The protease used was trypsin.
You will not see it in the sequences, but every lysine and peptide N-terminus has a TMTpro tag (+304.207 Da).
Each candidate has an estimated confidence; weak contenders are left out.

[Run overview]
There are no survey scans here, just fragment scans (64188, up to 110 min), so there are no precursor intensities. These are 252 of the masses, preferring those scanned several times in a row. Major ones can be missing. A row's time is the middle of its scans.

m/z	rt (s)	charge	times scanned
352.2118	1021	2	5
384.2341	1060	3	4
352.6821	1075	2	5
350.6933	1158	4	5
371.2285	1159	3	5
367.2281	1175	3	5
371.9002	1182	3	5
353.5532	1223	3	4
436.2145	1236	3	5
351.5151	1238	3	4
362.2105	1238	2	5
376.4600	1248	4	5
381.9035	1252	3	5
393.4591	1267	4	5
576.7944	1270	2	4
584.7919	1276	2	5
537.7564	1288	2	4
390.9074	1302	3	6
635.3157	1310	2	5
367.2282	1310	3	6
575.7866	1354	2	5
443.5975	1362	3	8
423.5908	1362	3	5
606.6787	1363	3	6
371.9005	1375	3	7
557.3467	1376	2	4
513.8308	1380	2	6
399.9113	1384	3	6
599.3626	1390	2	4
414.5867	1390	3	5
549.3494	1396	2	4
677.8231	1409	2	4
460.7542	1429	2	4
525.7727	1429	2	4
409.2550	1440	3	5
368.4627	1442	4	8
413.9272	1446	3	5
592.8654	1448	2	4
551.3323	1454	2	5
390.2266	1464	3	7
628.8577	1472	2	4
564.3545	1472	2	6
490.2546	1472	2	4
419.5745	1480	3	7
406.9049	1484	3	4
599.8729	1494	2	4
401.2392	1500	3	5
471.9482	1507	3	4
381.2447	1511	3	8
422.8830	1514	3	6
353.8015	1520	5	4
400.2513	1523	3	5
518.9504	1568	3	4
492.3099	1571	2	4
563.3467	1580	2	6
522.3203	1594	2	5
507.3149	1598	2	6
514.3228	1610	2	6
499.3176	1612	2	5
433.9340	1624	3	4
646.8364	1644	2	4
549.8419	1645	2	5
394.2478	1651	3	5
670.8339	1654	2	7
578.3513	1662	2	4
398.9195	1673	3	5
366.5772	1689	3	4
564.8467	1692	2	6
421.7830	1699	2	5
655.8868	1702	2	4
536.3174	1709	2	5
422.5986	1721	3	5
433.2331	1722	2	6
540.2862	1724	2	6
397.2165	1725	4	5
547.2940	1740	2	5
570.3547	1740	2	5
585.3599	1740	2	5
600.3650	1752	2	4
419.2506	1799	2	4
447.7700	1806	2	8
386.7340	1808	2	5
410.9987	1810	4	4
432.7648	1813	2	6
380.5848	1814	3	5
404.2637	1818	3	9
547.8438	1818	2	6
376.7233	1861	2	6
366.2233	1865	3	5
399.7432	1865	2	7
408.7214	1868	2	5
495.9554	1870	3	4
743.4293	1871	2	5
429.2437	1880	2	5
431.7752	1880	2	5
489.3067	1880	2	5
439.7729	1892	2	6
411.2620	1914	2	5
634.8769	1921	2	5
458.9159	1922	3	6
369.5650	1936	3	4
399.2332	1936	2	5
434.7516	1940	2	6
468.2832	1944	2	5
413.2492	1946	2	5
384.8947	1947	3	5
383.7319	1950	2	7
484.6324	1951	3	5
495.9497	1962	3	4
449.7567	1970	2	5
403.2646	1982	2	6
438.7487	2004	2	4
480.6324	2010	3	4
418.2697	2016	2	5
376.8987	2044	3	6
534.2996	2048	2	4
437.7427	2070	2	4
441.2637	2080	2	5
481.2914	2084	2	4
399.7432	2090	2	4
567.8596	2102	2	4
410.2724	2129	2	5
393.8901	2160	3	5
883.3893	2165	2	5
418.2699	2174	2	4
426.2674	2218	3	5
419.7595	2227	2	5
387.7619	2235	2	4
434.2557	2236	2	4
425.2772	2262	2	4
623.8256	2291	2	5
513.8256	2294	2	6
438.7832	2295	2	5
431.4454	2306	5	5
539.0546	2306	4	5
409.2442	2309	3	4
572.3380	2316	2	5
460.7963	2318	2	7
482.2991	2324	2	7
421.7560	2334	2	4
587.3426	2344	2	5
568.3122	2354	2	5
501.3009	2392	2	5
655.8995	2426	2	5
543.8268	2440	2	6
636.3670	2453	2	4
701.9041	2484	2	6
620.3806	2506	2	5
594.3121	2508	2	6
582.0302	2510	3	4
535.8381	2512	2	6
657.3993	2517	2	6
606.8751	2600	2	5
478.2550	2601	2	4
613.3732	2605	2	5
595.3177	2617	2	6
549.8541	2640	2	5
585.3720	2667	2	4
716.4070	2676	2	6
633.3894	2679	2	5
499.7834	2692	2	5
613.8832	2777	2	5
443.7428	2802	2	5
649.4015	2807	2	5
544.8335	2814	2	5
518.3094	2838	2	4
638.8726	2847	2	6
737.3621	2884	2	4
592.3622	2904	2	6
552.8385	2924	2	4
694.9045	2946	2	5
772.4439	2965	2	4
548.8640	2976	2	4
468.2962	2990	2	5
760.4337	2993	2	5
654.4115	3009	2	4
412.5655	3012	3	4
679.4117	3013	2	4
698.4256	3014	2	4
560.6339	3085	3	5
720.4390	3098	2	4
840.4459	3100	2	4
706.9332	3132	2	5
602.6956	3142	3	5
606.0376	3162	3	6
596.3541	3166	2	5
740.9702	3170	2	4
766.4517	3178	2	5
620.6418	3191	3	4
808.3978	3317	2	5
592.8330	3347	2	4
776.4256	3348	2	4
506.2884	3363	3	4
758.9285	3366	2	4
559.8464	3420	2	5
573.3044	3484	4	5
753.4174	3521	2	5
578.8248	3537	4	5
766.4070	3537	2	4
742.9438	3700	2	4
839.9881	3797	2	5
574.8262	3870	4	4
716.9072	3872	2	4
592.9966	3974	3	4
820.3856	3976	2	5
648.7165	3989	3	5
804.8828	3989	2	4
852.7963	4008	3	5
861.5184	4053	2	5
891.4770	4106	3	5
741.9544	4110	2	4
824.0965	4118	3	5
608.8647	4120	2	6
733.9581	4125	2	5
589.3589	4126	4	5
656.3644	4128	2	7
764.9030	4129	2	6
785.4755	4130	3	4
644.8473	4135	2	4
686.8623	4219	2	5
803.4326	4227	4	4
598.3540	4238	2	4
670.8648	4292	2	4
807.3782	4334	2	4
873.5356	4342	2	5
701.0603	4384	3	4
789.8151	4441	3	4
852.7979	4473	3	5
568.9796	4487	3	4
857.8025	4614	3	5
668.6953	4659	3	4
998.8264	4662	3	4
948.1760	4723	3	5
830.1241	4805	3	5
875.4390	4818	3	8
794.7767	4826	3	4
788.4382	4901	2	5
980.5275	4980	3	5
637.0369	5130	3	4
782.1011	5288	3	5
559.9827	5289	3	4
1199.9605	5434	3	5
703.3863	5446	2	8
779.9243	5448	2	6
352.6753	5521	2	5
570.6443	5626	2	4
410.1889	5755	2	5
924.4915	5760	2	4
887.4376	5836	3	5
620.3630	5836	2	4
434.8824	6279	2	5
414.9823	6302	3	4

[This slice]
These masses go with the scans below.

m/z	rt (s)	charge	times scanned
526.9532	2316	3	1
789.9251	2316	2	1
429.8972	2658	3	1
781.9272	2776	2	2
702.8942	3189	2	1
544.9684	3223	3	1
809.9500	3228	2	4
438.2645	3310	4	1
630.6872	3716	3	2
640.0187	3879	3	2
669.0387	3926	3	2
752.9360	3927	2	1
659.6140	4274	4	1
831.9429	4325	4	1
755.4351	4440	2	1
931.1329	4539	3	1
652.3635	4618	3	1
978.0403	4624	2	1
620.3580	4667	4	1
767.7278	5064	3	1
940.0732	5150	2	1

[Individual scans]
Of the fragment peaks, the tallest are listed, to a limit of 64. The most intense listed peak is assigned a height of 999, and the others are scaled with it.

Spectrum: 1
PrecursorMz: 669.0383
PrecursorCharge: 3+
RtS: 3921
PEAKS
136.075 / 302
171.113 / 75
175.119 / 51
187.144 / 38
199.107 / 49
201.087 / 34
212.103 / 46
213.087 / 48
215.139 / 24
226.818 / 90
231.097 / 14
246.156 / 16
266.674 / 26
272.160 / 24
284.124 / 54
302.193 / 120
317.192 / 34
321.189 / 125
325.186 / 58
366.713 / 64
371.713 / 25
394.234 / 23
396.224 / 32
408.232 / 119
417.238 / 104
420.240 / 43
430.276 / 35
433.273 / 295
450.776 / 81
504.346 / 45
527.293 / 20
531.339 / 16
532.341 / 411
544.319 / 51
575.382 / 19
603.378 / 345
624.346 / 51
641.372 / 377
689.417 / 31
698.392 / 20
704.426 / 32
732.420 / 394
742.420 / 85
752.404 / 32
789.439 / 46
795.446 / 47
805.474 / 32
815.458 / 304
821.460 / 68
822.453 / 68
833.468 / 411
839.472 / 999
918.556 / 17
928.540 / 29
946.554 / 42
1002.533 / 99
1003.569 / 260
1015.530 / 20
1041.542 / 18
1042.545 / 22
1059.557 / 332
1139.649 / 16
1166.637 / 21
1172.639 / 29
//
Annotation: y1+ (175.119) | y2+ (246.156) | y3+ (317.192) | y4+ (430.276) | y5+ (544.319) | y6+ (641.372) | y6++ (321.189) | y7+ (742.420) | y7++ (371.713) | y8+ (839.472) | y8++ (420.240) | y9+ (1002.533) | y10+ (1059.557) | y11+ (1172.639) | b1+ (433.273) | b2+ (532.341) | b3+ (603.378) | b4+ (732.420) | b5+ (833.468) | b6+ (946.554) | b7+ (1003.569) | b8+ (1166.637) | y5-NH3+ (527.293) | y6-NH3+ (624.346) | y8-H2O+ (821.460) | y8-NH3+ (822.453) | y10-H2O+ (1041.542) | b5-H2O+ (815.458) | b6-H2O+ (928.540) | a2+ (504.346) | a3+ (575.382) | a4+ (704.426) | a5+ (805.474) | a6+ (918.556) | int VA (171.113) | int TI-CO (187.144) | int PT (199.107) | int AE (201.087) | int PN (212.103) | int ET-H2O (213.087) | int TI (215.139) | int ET (231.097) | int TIG (272.160) | int PNL (325.186) | int PNLA (396.224) | immonium Y (136.075) | y10-H2O+ isotope (1042.545)
Peptide: QVAETIGYPTPNLAAR
Match probability: 99%
Also possible: none in contention

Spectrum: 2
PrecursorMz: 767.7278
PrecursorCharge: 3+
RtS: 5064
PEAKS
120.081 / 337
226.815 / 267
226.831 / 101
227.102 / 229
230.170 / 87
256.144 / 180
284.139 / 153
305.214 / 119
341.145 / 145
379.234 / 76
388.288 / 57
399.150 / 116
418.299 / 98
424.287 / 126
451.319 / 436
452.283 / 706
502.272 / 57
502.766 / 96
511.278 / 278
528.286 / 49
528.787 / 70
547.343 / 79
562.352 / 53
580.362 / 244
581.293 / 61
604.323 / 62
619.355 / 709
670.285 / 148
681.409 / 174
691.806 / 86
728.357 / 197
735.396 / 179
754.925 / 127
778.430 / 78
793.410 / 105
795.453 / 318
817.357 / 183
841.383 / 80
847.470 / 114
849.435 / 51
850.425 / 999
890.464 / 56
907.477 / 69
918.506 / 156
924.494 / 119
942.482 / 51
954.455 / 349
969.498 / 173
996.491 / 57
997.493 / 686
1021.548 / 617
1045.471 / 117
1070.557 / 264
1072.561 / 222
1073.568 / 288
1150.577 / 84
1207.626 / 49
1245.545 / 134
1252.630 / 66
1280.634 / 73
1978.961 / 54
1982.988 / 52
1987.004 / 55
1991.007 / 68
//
Annotation: y1+ (451.319) | y2+ (580.362) | y3+ (681.409) | y4+ (795.453) | y5+ (924.494) | y6+ (1021.548) | y6++ (511.278) | y7+ (1207.626) | y7++ (604.323) | b1+ (452.283) | b4+ (735.396) | b5+ (850.425) | b6+ (997.493) | b8+ (1280.634) | y2-H2O+ (562.352) | y4-NH3+ (778.430) | y5-NH3+ (907.477) | y6-H2O++ (502.272) | y6-NH3++ (502.766) | a1+ (424.287) | a6+ (969.498) | a8+ (1252.630) | int PE (227.102) | int PW-CO (256.144) | int PW (284.139) | int PEN (341.145) | int PADD (399.150) | immonium F (120.081) | whole tag (305.214)
Peptide: FPADDFPWPENTEK
Match probability: 99%
Also possible: none in contention

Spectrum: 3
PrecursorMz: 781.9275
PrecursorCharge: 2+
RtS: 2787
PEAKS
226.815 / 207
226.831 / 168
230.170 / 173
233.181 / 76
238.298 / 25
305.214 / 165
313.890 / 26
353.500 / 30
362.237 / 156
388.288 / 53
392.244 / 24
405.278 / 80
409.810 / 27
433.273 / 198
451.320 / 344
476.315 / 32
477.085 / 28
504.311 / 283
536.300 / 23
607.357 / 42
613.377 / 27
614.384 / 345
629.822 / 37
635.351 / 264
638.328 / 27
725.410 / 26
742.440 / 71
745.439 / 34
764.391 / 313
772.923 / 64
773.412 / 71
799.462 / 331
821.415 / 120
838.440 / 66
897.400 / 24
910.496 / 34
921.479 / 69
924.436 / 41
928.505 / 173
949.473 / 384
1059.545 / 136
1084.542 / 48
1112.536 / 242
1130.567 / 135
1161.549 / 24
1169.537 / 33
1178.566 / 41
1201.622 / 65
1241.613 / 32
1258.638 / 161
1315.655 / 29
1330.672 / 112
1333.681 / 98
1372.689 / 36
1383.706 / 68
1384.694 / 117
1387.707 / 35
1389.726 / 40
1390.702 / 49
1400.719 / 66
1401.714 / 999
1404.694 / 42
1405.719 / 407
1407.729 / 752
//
Annotation: y1+ (451.320) | y2+ (614.384) | y3+ (742.440) | y4+ (799.462) | y5+ (928.505) | y6+ (1059.545) | y8+ (1201.622) | b1+ (362.237) | b2+ (433.273) | b3+ (504.311) | b4+ (635.351) | b5+ (764.391) | b6+ (821.415) | b7+ (949.473) | b8+ (1112.536) | y3-NH3+ (725.410) | y5-H2O+ (910.496) | a2+ (405.278) | a3+ (476.315) | a4+ (607.357) | a7+ (921.479) | a8+ (1084.542) | prec-H2O++ (772.923) | prec-NH3++ (773.412) | whole tag (305.214)
Peptide: GAAMEGQYK
Match probability: 99%
Also possible: none in contention

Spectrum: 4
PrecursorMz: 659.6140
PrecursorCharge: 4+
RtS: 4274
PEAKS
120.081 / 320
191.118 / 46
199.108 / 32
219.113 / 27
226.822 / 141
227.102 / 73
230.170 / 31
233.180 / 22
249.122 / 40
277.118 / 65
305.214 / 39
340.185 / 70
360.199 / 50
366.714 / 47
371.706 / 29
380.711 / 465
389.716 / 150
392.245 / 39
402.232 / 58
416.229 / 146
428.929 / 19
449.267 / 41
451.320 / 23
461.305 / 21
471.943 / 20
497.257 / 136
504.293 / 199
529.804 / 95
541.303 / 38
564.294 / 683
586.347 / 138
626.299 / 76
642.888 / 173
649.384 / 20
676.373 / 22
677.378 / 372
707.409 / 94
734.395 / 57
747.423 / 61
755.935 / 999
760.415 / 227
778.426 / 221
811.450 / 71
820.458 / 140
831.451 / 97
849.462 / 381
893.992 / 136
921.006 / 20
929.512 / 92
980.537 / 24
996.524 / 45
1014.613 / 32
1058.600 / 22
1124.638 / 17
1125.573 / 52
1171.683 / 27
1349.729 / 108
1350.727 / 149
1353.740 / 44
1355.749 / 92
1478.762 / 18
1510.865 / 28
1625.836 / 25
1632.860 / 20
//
Annotation: y3+ (360.199) | y4+ (497.257) | y5+ (626.299) | y6+ (1058.600) | y6++ (529.804) | y7+ (1171.683) | y7++ (586.347) | y8++ (642.888) | y8+++ (428.929) | y9++ (707.409) | y9+++ (471.943) | y10+ (1510.865) | y10++ (755.935) | y10+++ (504.293) | y11++ (820.458) | y12++ (893.992) | y13++ (929.512) | b1+ (392.245) | b2+ (449.267) | b3+ (564.294) | b4+ (677.378) | b5+ (778.426) | b6+ (849.462) | b7+ (996.524) | b8+ (1125.573) | y10-NH3++ (747.423) | y11-H2O++ (811.450) | b5-H2O+ (760.415) | b6-H2O+ (831.451) | a4+ (649.384) | int AF-CO (191.118) | int EP-CO (199.108) | int AF (219.113) | int EP (227.102) | int FE-CO (249.122) | int FE (277.118) | int PEL (340.185) | int PELLKE (1014.613) | immonium F (120.081) | whole tag (305.214)
Peptide: SGDLTAFEPELLKEHNAR
Match probability: 99%
Also possible: none in contention

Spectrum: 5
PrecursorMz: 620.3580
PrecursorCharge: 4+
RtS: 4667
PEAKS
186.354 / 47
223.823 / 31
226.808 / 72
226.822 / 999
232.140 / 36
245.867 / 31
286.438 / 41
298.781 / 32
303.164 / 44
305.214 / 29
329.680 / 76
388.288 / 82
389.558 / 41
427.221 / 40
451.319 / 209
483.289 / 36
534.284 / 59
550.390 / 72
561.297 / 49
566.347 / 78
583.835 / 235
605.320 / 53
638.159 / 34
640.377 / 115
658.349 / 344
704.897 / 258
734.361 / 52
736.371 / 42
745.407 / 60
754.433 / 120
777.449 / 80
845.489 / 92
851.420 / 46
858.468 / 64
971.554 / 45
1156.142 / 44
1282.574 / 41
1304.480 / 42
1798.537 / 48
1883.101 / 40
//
Annotation: y2+ (232.140) | y5+ (561.297) | y6+ (658.349) | y6++ (329.680) | y8+ (858.468) | y9+ (971.554) | b2+ (534.284) | b3+ (605.320) | b4+ (734.361) | b5++ (583.835) | b6++ (640.377) | b7++ (704.897) | b8++ (754.433) | b10-H2O++ (845.489) | int PSIE (427.221) | whole tag (305.214)
Peptide: NDAEKIEVLSIPSIEGR
Match probability: 99%
Also possible: none in contention

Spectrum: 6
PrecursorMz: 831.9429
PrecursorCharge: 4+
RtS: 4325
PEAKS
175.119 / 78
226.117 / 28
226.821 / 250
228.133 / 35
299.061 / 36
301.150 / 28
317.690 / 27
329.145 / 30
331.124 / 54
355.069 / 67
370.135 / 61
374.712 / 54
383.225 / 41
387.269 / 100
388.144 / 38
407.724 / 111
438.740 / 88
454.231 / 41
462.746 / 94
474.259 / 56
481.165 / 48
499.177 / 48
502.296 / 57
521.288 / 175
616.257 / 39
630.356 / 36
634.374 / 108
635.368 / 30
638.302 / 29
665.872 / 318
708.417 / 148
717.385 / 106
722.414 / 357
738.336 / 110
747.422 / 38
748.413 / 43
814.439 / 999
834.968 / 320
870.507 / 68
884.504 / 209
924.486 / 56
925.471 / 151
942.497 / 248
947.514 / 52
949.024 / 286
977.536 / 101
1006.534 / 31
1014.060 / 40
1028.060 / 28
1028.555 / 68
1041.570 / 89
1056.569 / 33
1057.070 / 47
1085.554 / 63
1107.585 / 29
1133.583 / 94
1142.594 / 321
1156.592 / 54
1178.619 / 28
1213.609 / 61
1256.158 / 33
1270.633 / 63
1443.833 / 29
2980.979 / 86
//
Annotation: y1+ (175.119) | y3+ (387.269) | y4+ (502.296) | y5+ (630.356) | y6+ (717.385) | y7+ (814.439) | y7++ (407.724) | y8+ (942.497) | y9+ (1041.570) | y10+ (1156.592) | y11+ (1213.609) | y12+ (1270.633) | b2+ (521.288) | b3+ (634.374) | b4+ (748.413) | b6+ (947.514) | b9++ (665.872) | b10+ (1443.833) | b10++ (722.414) | b12++ (834.968) | b13++ (884.504) | b14++ (949.024) | b15++ (977.536) | b16++ (1028.060) | b17++ (1056.569) | b19++ (1142.594) | b21++ (1256.158) | y8-H2O+ (924.486) | y8-NH3+ (925.471) | y8-H2O++ (462.746) | b19-H2O++ (1133.583) | int PQ (226.117) | int IN (228.133) | int GGDV (329.145) | int SQD (331.124) | int PQVE (454.231) | b17++ isotope (1057.070)
Peptide: TDINQALNRLPQVEGTGGDVQPSQDLVR
Match probability: 99%
Also possible: none in contention

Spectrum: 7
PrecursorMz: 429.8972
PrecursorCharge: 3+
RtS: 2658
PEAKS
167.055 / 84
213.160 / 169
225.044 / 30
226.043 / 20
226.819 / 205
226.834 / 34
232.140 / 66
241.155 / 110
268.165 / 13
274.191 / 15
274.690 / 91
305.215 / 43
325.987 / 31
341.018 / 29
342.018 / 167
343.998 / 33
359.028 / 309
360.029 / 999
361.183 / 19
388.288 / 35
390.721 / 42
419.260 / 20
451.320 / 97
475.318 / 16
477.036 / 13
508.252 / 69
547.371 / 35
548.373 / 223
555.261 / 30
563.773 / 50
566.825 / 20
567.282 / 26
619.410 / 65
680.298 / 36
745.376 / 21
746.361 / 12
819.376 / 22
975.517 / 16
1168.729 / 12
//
Annotation: y2+ (232.140) | y3+ (361.183) | y4+ (508.252) | y6+ (680.298) | b4++ (390.721) | y7-NH3+ (819.376) | whole tag (305.215)
Peptide: FRGDFEGR
Match probability: 90%
Also possible: none in contention

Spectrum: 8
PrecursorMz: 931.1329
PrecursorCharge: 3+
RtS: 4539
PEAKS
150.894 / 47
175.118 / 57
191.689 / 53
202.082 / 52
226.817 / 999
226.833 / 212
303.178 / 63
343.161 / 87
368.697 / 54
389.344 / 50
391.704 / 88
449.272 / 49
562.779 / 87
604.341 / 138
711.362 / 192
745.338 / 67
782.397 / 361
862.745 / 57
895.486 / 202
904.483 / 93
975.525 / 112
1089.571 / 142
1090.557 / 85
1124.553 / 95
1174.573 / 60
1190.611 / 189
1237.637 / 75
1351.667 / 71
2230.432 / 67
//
Annotation: y1+ (175.118) | y3+ (303.178) | y6+ (604.341) | y9+ (904.483) | y10+ (975.525) | y11+ (1089.571) | y12+ (1190.611) | b3+ (711.362) | b4+ (782.397) | b5+ (895.486) | b7+ (1124.553) | b8+ (1237.637) | int NS (202.082) | int LND (343.161)
Peptide: YNEALNDLNSYTNANSVTSLGAR
Match probability: 99%
Also possible: none in contention

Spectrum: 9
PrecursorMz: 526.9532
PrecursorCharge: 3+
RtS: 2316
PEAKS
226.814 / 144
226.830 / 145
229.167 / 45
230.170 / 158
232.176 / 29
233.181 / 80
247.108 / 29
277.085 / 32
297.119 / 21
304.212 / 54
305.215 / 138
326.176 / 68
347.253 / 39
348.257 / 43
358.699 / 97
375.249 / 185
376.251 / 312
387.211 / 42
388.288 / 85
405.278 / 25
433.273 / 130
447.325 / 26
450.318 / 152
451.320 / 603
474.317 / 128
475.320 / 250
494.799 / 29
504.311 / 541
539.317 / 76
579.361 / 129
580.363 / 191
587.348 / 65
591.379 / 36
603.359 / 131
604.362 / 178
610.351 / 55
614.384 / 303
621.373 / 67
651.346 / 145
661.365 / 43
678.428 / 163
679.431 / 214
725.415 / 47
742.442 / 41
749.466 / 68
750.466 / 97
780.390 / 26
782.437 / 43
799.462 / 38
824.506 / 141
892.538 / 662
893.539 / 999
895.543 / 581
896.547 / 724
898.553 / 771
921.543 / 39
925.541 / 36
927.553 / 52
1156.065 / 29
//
Against scan 3, the neutral mass is about 16.00 Da heavier. Shared peaks include scan 3's b2+, b3+, y1+, y2+, y3+ and y4+. Shifted by that mass: that scan's b4+ to 651.346, b5+ to 780.390.
Annotation: y1+ (451.320) | y2+ (614.384) | y3+ (742.442) | y4+ (799.462) | b2+ (433.273) | b3+ (504.311) | b4+ (651.346) | b5+ (780.390) | y3-NH3+ (725.415) | y4-NH3+ (782.437) | b4-CH4SO+ (587.348) | a2+ (405.278) | whole tag (305.215)
Peptide: GAAM(ox)EGQYK
Match probability: 98%
Also possible: none in contention

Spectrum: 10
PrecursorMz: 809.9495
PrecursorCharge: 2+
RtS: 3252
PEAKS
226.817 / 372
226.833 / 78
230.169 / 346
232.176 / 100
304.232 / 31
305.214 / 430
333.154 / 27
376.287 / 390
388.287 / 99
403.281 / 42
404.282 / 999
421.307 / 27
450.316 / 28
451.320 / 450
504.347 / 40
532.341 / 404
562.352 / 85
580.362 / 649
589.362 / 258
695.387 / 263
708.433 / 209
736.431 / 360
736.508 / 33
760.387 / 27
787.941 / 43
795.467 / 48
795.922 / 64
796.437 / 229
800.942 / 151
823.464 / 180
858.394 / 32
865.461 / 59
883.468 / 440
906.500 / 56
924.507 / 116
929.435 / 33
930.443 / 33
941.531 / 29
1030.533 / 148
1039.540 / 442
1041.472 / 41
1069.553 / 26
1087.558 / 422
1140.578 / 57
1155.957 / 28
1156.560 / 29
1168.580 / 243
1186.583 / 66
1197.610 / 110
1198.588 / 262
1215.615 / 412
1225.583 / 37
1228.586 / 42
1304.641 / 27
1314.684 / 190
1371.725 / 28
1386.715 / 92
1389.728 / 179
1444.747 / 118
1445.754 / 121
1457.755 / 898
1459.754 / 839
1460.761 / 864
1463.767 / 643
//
Annotation: y1+ (451.320) | y2+ (580.362) | y3+ (695.387) | y4+ (796.437) | y5+ (883.468) | y6+ (1030.533) | y7+ (1087.558) | y8+ (1215.615) | b1+ (404.282) | b2+ (532.341) | b3+ (589.362) | b4+ (736.431) | b5+ (823.464) | b6+ (924.507) | b7+ (1039.540) | b8+ (1168.580) | y2-H2O+ (562.352) | y5-H2O+ (865.461) | y7-H2O+ (1069.553) | y8-H2O+ (1197.610) | y8-NH3+ (1198.588) | b6-H2O+ (906.500) | a1+ (376.287) | a2+ (504.347) | a4+ (708.433) | a5+ (795.467) | a8+ (1140.578) | prec-H2O++ (800.942) | int QGF (333.154) | whole tag (305.214)
Peptide: VQGFSTDEK
Match probability: 99%
Also possible: none in contention

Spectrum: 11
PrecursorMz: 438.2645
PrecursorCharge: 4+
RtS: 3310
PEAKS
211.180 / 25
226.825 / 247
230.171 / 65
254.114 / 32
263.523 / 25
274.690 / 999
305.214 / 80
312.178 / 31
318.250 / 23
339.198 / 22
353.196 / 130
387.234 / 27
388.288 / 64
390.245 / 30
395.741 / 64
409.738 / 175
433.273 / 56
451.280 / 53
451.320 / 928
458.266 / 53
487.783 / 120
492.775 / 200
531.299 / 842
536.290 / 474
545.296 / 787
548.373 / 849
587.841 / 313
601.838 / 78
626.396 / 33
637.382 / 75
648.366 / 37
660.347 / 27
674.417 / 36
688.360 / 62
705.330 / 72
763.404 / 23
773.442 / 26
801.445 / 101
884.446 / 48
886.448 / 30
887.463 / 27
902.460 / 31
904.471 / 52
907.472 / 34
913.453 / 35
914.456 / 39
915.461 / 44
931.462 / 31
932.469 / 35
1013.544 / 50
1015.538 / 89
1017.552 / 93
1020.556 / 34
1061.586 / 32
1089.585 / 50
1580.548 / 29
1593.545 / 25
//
Annotation: y1+ (451.320) | y2+ (548.373) | y2++ (274.690) | b3++ (353.196) | b4++ (409.738) | b5++ (458.266) | b7+ (1089.585) | b7++ (545.296) | b8++ (601.838) | b3-NH3+ (688.360) | b4-NH3+ (801.445) | b6-H2O++ (492.775) | b7-H2O++ (536.290) | a7+ (1061.586) | whole tag (305.214)
Peptide: EDRLPSSLPK
Match probability: 98%
Also possible: none in contention

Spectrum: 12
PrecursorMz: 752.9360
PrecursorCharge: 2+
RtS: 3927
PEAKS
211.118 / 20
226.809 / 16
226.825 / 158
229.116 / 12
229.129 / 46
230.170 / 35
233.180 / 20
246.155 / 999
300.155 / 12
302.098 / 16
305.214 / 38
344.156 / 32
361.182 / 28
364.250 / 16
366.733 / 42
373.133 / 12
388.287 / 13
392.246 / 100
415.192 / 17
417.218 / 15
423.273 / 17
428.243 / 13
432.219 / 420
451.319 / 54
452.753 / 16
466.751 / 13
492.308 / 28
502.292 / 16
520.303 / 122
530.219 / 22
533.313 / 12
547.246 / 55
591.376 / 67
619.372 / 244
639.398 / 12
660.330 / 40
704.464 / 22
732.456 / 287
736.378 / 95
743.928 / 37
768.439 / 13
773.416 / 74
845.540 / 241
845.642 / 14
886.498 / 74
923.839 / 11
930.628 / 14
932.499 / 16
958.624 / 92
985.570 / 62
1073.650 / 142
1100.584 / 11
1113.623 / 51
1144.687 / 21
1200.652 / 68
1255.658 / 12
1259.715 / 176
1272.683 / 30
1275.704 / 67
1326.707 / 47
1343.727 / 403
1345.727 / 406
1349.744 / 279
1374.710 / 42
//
Annotation: y2+ (246.155) | y3+ (361.182) | y4+ (432.219) | y5+ (547.246) | y6+ (660.330) | y7+ (773.416) | y8+ (886.498) | y9+ (985.570) | y10+ (1113.623) | b1+ (392.246) | b2+ (520.303) | b3+ (619.372) | b4+ (732.456) | b5+ (845.540) | b6+ (958.624) | b7+ (1073.650) | b8+ (1144.687) | b9+ (1259.715) | y2-NH3+ (229.129) | y3-NH3+ (344.156) | y4-NH3+ (415.192) | y5-NH3+ (530.219) | b2-H2O+ (502.292) | a1+ (364.250) | a2+ (492.308) | a3+ (591.376) | a4+ (704.464) | a6+ (930.628) | prec-H2O++ (743.928) | int ID (229.116) | int IDA (300.155) | int DAD (302.098) | int DADA (373.133) | whole tag (305.214)
Peptide: SQVLLIDADAR
Match probability: 99%
Also possible: none in contention
Probable second peptide in the scan: TTDNPVLVGTGMESTK [z=3] - y1+ (451.319) | y3+ (639.398) | b4+ (736.378) | y4+ (768.439) | b6+ (932.499)

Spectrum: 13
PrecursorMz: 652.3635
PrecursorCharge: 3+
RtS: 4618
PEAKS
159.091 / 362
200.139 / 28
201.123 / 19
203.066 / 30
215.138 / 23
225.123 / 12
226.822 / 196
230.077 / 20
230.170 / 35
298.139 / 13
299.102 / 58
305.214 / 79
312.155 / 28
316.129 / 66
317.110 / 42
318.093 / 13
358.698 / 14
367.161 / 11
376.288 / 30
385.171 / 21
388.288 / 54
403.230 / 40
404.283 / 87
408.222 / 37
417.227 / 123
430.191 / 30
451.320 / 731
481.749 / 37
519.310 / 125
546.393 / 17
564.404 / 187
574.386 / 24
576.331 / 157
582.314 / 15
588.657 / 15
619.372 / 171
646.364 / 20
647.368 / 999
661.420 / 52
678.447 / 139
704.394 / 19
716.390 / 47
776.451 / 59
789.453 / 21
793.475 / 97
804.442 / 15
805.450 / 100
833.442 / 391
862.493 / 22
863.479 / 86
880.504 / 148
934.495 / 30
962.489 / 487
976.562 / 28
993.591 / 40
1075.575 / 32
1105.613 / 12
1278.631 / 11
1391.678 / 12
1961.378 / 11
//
Annotation: y1+ (451.320) | y2+ (564.404) | y3+ (678.447) | y4+ (793.475) | y5+ (880.504) | y6+ (993.591) | b1+ (404.283) | b2+ (519.310) | b3+ (576.331) | b4+ (647.368) | b5+ (833.442) | b6+ (962.489) | b7+ (1075.575) | b10+ (1391.678) | y2-H2O+ (546.393) | y3-NH3+ (661.420) | y4-NH3+ (776.451) | y5-H2O+ (862.493) | y5-NH3+ (863.479) | y6-NH3+ (976.562) | y7-NH3+ (1105.613) | a1+ (376.288) | a4+ (619.372) | a5+ (805.450) | a6+ (934.495) | prec-H2O+++ (646.364) | int LS (201.123) | int SD (203.066) | int DN (230.077) | int WE (316.129) | int SDN (317.110) | int LSDN (430.191) | immonium W (159.091) | whole tag (305.214)
Peptide: VDGAWELSDNLK
Match probability: 99%
Also possible: none in contention

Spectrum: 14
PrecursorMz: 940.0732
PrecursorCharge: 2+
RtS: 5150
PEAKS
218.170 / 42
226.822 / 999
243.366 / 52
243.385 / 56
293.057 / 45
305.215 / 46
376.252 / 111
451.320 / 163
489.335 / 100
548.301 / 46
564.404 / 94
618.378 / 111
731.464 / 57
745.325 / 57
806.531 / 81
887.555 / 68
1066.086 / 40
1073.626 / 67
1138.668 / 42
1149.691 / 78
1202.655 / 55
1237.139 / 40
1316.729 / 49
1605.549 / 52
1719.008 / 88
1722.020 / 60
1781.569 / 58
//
Annotation: y1+ (451.320) | y2+ (564.404) | y4+ (806.531) | b1+ (376.252) | b2+ (489.335) | b3+ (618.378) | b4+ (731.464) | b6+ (887.555) | b8+ (1073.626) | b9+ (1202.655) | whole tag (305.215)
Peptide: AIELGVADEILK
Match probability: 99%
Also possible: none in contention

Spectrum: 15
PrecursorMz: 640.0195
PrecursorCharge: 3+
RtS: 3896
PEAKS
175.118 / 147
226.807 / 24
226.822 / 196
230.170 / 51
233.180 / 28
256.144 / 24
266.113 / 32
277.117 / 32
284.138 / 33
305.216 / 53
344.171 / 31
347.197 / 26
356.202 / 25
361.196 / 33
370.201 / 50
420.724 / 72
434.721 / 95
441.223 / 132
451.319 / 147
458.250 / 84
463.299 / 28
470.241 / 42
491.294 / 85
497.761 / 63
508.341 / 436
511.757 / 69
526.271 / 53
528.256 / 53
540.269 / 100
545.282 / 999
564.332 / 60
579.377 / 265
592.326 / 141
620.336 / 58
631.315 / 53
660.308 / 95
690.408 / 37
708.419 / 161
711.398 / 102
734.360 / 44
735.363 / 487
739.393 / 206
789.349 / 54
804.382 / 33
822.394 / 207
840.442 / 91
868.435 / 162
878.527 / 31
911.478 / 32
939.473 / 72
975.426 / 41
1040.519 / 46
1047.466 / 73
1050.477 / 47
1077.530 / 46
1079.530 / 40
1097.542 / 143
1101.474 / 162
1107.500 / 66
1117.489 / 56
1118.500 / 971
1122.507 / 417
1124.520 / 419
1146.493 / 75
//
Annotation: y1+ (451.319) | y2+ (508.341) | y3+ (579.377) | y4+ (708.419) | y6+ (878.527) | b3+ (592.326) | b4+ (739.393) | b5+ (868.435) | b6+ (939.473) | b7+ (1040.519) | b8+ (1097.542) | y4-H2O+ (690.408) | b8-H2O+ (1079.530) | a3+ (564.332) | a4+ (711.398) | a5+ (840.442) | a6+ (911.478) | whole tag (305.216)
Peptide: GT(fo)TFEATGLEAGK
Match probability: 45%
Also possible: GTT(fo)FEATGLEAGK (confidence 45%)
The fragments leave the site open.

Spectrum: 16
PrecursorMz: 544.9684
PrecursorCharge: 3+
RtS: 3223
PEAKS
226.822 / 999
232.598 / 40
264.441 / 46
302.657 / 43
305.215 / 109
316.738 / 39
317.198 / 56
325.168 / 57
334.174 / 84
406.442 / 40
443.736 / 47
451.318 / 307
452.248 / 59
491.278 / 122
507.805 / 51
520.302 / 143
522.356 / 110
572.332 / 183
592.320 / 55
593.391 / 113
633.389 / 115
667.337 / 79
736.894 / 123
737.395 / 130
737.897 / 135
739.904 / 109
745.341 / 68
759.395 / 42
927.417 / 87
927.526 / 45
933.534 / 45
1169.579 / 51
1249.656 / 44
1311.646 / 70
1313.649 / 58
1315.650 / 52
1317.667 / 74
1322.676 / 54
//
Annotation: y1+ (451.318) | y2+ (522.356) | y3+ (593.391) | b1+ (452.248) | b3+ (667.337) | b5+ (927.417) | whole tag (305.215)
Peptide: M(ox)TNMELAAK
Match probability: 99%
Also possible: none in contention

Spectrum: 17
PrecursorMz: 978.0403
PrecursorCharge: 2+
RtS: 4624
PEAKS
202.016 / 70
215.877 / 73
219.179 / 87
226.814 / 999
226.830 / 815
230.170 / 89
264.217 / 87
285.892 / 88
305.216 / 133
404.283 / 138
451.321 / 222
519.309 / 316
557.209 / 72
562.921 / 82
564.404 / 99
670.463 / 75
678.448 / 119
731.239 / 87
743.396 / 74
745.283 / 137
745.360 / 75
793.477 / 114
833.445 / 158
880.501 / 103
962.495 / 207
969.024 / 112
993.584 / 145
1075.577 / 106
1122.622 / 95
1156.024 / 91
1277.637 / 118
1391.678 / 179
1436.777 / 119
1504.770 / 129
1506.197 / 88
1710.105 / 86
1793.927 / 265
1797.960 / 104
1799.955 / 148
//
Same neutral mass as scan 13, in a different charge state and at about the same time. The peaks in common include that scan's b7+, b10+, y1+, y2+, y3+, y4+, y5+ and y6+.
Annotation: y1+ (451.321) | y2+ (564.404) | y3+ (678.448) | y4+ (793.477) | y5+ (880.501) | y6+ (993.584) | y7+ (1122.622) | y10+ (1436.777) | b1+ (404.283) | b2+ (519.309) | b5+ (833.445) | b6+ (962.495) | b7+ (1075.577) | b9+ (1277.637) | b10+ (1391.678) | b11+ (1504.770) | prec-H2O++ (969.024) | whole tag (305.216)
Peptide: VDGAWELSDNLK
Match probability: 99%
Also possible: none in contention

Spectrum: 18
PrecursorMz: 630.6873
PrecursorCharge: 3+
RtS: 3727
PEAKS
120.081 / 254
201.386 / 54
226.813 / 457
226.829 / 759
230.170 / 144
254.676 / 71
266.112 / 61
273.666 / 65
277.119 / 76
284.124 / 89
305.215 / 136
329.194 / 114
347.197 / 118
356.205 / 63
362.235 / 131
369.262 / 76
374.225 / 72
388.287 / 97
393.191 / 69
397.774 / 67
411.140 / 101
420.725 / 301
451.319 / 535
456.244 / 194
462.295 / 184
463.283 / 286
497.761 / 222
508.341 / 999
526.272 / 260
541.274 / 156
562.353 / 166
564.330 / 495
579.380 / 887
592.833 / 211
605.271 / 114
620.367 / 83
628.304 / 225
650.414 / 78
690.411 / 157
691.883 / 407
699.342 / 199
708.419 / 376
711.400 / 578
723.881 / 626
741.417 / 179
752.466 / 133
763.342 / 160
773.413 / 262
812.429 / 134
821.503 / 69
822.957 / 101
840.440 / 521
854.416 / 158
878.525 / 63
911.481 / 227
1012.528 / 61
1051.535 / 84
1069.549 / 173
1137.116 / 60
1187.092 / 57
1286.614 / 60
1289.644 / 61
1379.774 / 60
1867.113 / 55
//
Annotation: y1+ (451.319) | y2+ (508.341) | y2++ (254.676) | y3+ (579.380) | y4+ (708.419) | y5+ (821.503) | y6+ (878.525) | b1+ (362.235) | b2+ (463.283) | b3+ (564.330) | b4+ (711.400) | b5+ (840.440) | b6+ (911.481) | b7+ (1012.528) | b8+ (1069.549) | y3-NH3+ (562.353) | y4-H2O+ (690.411) | b8-H2O+ (1051.535) | int FE (277.119) | immonium F (120.081) | whole tag (305.215)
Peptide: GTTFEATGLEAGK
Match probability: 99%
Also possible: none in contention

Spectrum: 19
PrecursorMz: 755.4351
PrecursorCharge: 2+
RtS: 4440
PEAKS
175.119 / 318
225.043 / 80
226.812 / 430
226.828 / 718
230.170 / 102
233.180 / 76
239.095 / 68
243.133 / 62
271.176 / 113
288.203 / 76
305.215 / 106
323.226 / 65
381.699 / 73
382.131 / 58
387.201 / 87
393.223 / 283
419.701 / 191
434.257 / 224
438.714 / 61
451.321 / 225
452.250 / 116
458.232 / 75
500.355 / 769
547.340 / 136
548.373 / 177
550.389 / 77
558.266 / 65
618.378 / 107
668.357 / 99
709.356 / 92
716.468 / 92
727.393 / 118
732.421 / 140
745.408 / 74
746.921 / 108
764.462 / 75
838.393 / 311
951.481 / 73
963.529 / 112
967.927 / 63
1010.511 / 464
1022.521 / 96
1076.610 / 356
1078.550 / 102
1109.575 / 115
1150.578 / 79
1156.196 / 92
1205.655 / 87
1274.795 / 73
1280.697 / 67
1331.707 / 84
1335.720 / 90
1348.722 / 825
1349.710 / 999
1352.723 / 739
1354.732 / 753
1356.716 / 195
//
Annotation: y1+ (175.119) | y2+ (288.203) | y4+ (500.355) | y8+ (963.529) | y9+ (1076.610) | b1+ (434.257) | b2+ (547.340) | b3+ (618.378) | b4+ (732.421) | b6+ (1010.511) | b7+ (1109.575) | y2-NH3+ (271.176) | prec-NH3++ (746.921) | whole tag (305.215)
Peptide: ELANYDVILR
Match probability: 99%
Also possible: none in contention

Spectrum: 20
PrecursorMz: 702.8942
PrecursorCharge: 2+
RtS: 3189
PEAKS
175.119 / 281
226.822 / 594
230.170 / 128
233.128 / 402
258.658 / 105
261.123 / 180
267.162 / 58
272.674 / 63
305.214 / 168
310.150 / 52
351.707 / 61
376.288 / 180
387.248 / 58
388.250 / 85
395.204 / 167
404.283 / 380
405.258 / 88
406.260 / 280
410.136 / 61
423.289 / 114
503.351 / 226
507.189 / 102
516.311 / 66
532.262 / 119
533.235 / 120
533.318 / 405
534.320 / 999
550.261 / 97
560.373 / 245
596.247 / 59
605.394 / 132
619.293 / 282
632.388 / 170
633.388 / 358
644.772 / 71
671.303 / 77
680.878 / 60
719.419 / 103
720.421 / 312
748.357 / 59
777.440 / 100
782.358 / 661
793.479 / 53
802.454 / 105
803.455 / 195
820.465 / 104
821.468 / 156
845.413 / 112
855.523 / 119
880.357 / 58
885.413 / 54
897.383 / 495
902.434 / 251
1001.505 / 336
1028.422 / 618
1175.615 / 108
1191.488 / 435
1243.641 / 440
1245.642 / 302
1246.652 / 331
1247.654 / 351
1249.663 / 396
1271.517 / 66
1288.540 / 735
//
Annotation: y1+ (175.119) | y4+ (550.261) | y6+ (748.357) | y7+ (845.413) | y8+ (902.434) | y9+ (1001.505) | b1+ (404.283) | b2+ (503.351) | b3+ (560.373) | b6+ (855.523) | y4-NH3+ (533.235) | y8-NH3+ (885.413) | a1+ (376.288) | whole tag (305.214)
Peptide: VVGPPTPYDR
Match probability: 99%
Also possible: none in contention
Probable second peptide in the scan: TQVSTPYMDYSHGYR [z=3] - y3+ (395.204) | y4+ (532.262) | b2+ (534.320) | y5+ (619.293) | b3+ (633.388) | b4+ (720.421) | y6+ (782.358) | b5+ (821.468) | y7+ (897.383) | y8+ (1028.422) | y9+ (1191.488) | y10+ (1288.540)

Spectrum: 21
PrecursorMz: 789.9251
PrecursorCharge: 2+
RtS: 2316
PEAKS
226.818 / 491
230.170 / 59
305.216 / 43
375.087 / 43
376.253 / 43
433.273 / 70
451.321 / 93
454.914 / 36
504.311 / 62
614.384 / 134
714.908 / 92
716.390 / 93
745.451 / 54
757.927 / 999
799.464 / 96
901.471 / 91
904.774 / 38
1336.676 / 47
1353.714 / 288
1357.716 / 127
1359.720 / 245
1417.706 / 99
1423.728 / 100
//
The same neutral mass as scan 9, at another charge and at about the same time. Recurring here: that scan's b2+, b3+, y1+, y2+ and y4+.
Annotation: y1+ (451.321) | y2+ (614.384) | y4+ (799.464) | b2+ (433.273) | b3+ (504.311) | b5-CH4SO+ (716.390) | b7-CH4SO+ (901.471) | prec-CH4SO++ (757.927) | whole tag (305.216)
Peptide: GAAM(ox)EGQYK
Match probability: 90%
Also possible: none in contention

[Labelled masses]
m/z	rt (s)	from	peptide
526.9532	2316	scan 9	GAAM(ox)EGQYK
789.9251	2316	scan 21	GAAM(ox)EGQYK
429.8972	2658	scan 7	FRGDFEGR
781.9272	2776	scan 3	GAAMEGQYK
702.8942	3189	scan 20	VVGPPTPYDR
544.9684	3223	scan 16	M(ox)TNMELAAK
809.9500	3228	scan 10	VQGFSTDEK
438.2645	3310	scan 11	EDRLPSSLPK
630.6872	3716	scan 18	GTTFEATGLEAGK
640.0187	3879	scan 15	GT(fo)TFEATGLEAGK (site uncertain)
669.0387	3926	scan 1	QVAETIGYPTPNLAAR
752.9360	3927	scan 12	SQVLLIDADAR
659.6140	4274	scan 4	SGDLTAFEPELLKEHNAR
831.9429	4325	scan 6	TDINQALNRLPQVEGTGGDVQPSQDLVR
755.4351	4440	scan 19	ELANYDVILR
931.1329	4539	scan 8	YNEALNDLNSYTNANSVTSLGAR
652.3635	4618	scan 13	VDGAWELSDNLK
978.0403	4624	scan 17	VDGAWELSDNLK
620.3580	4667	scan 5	NDAEKIEVLSIPSIEGR
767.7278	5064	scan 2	FPADDFPWPENTEK
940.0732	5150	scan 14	AIELGVADEILK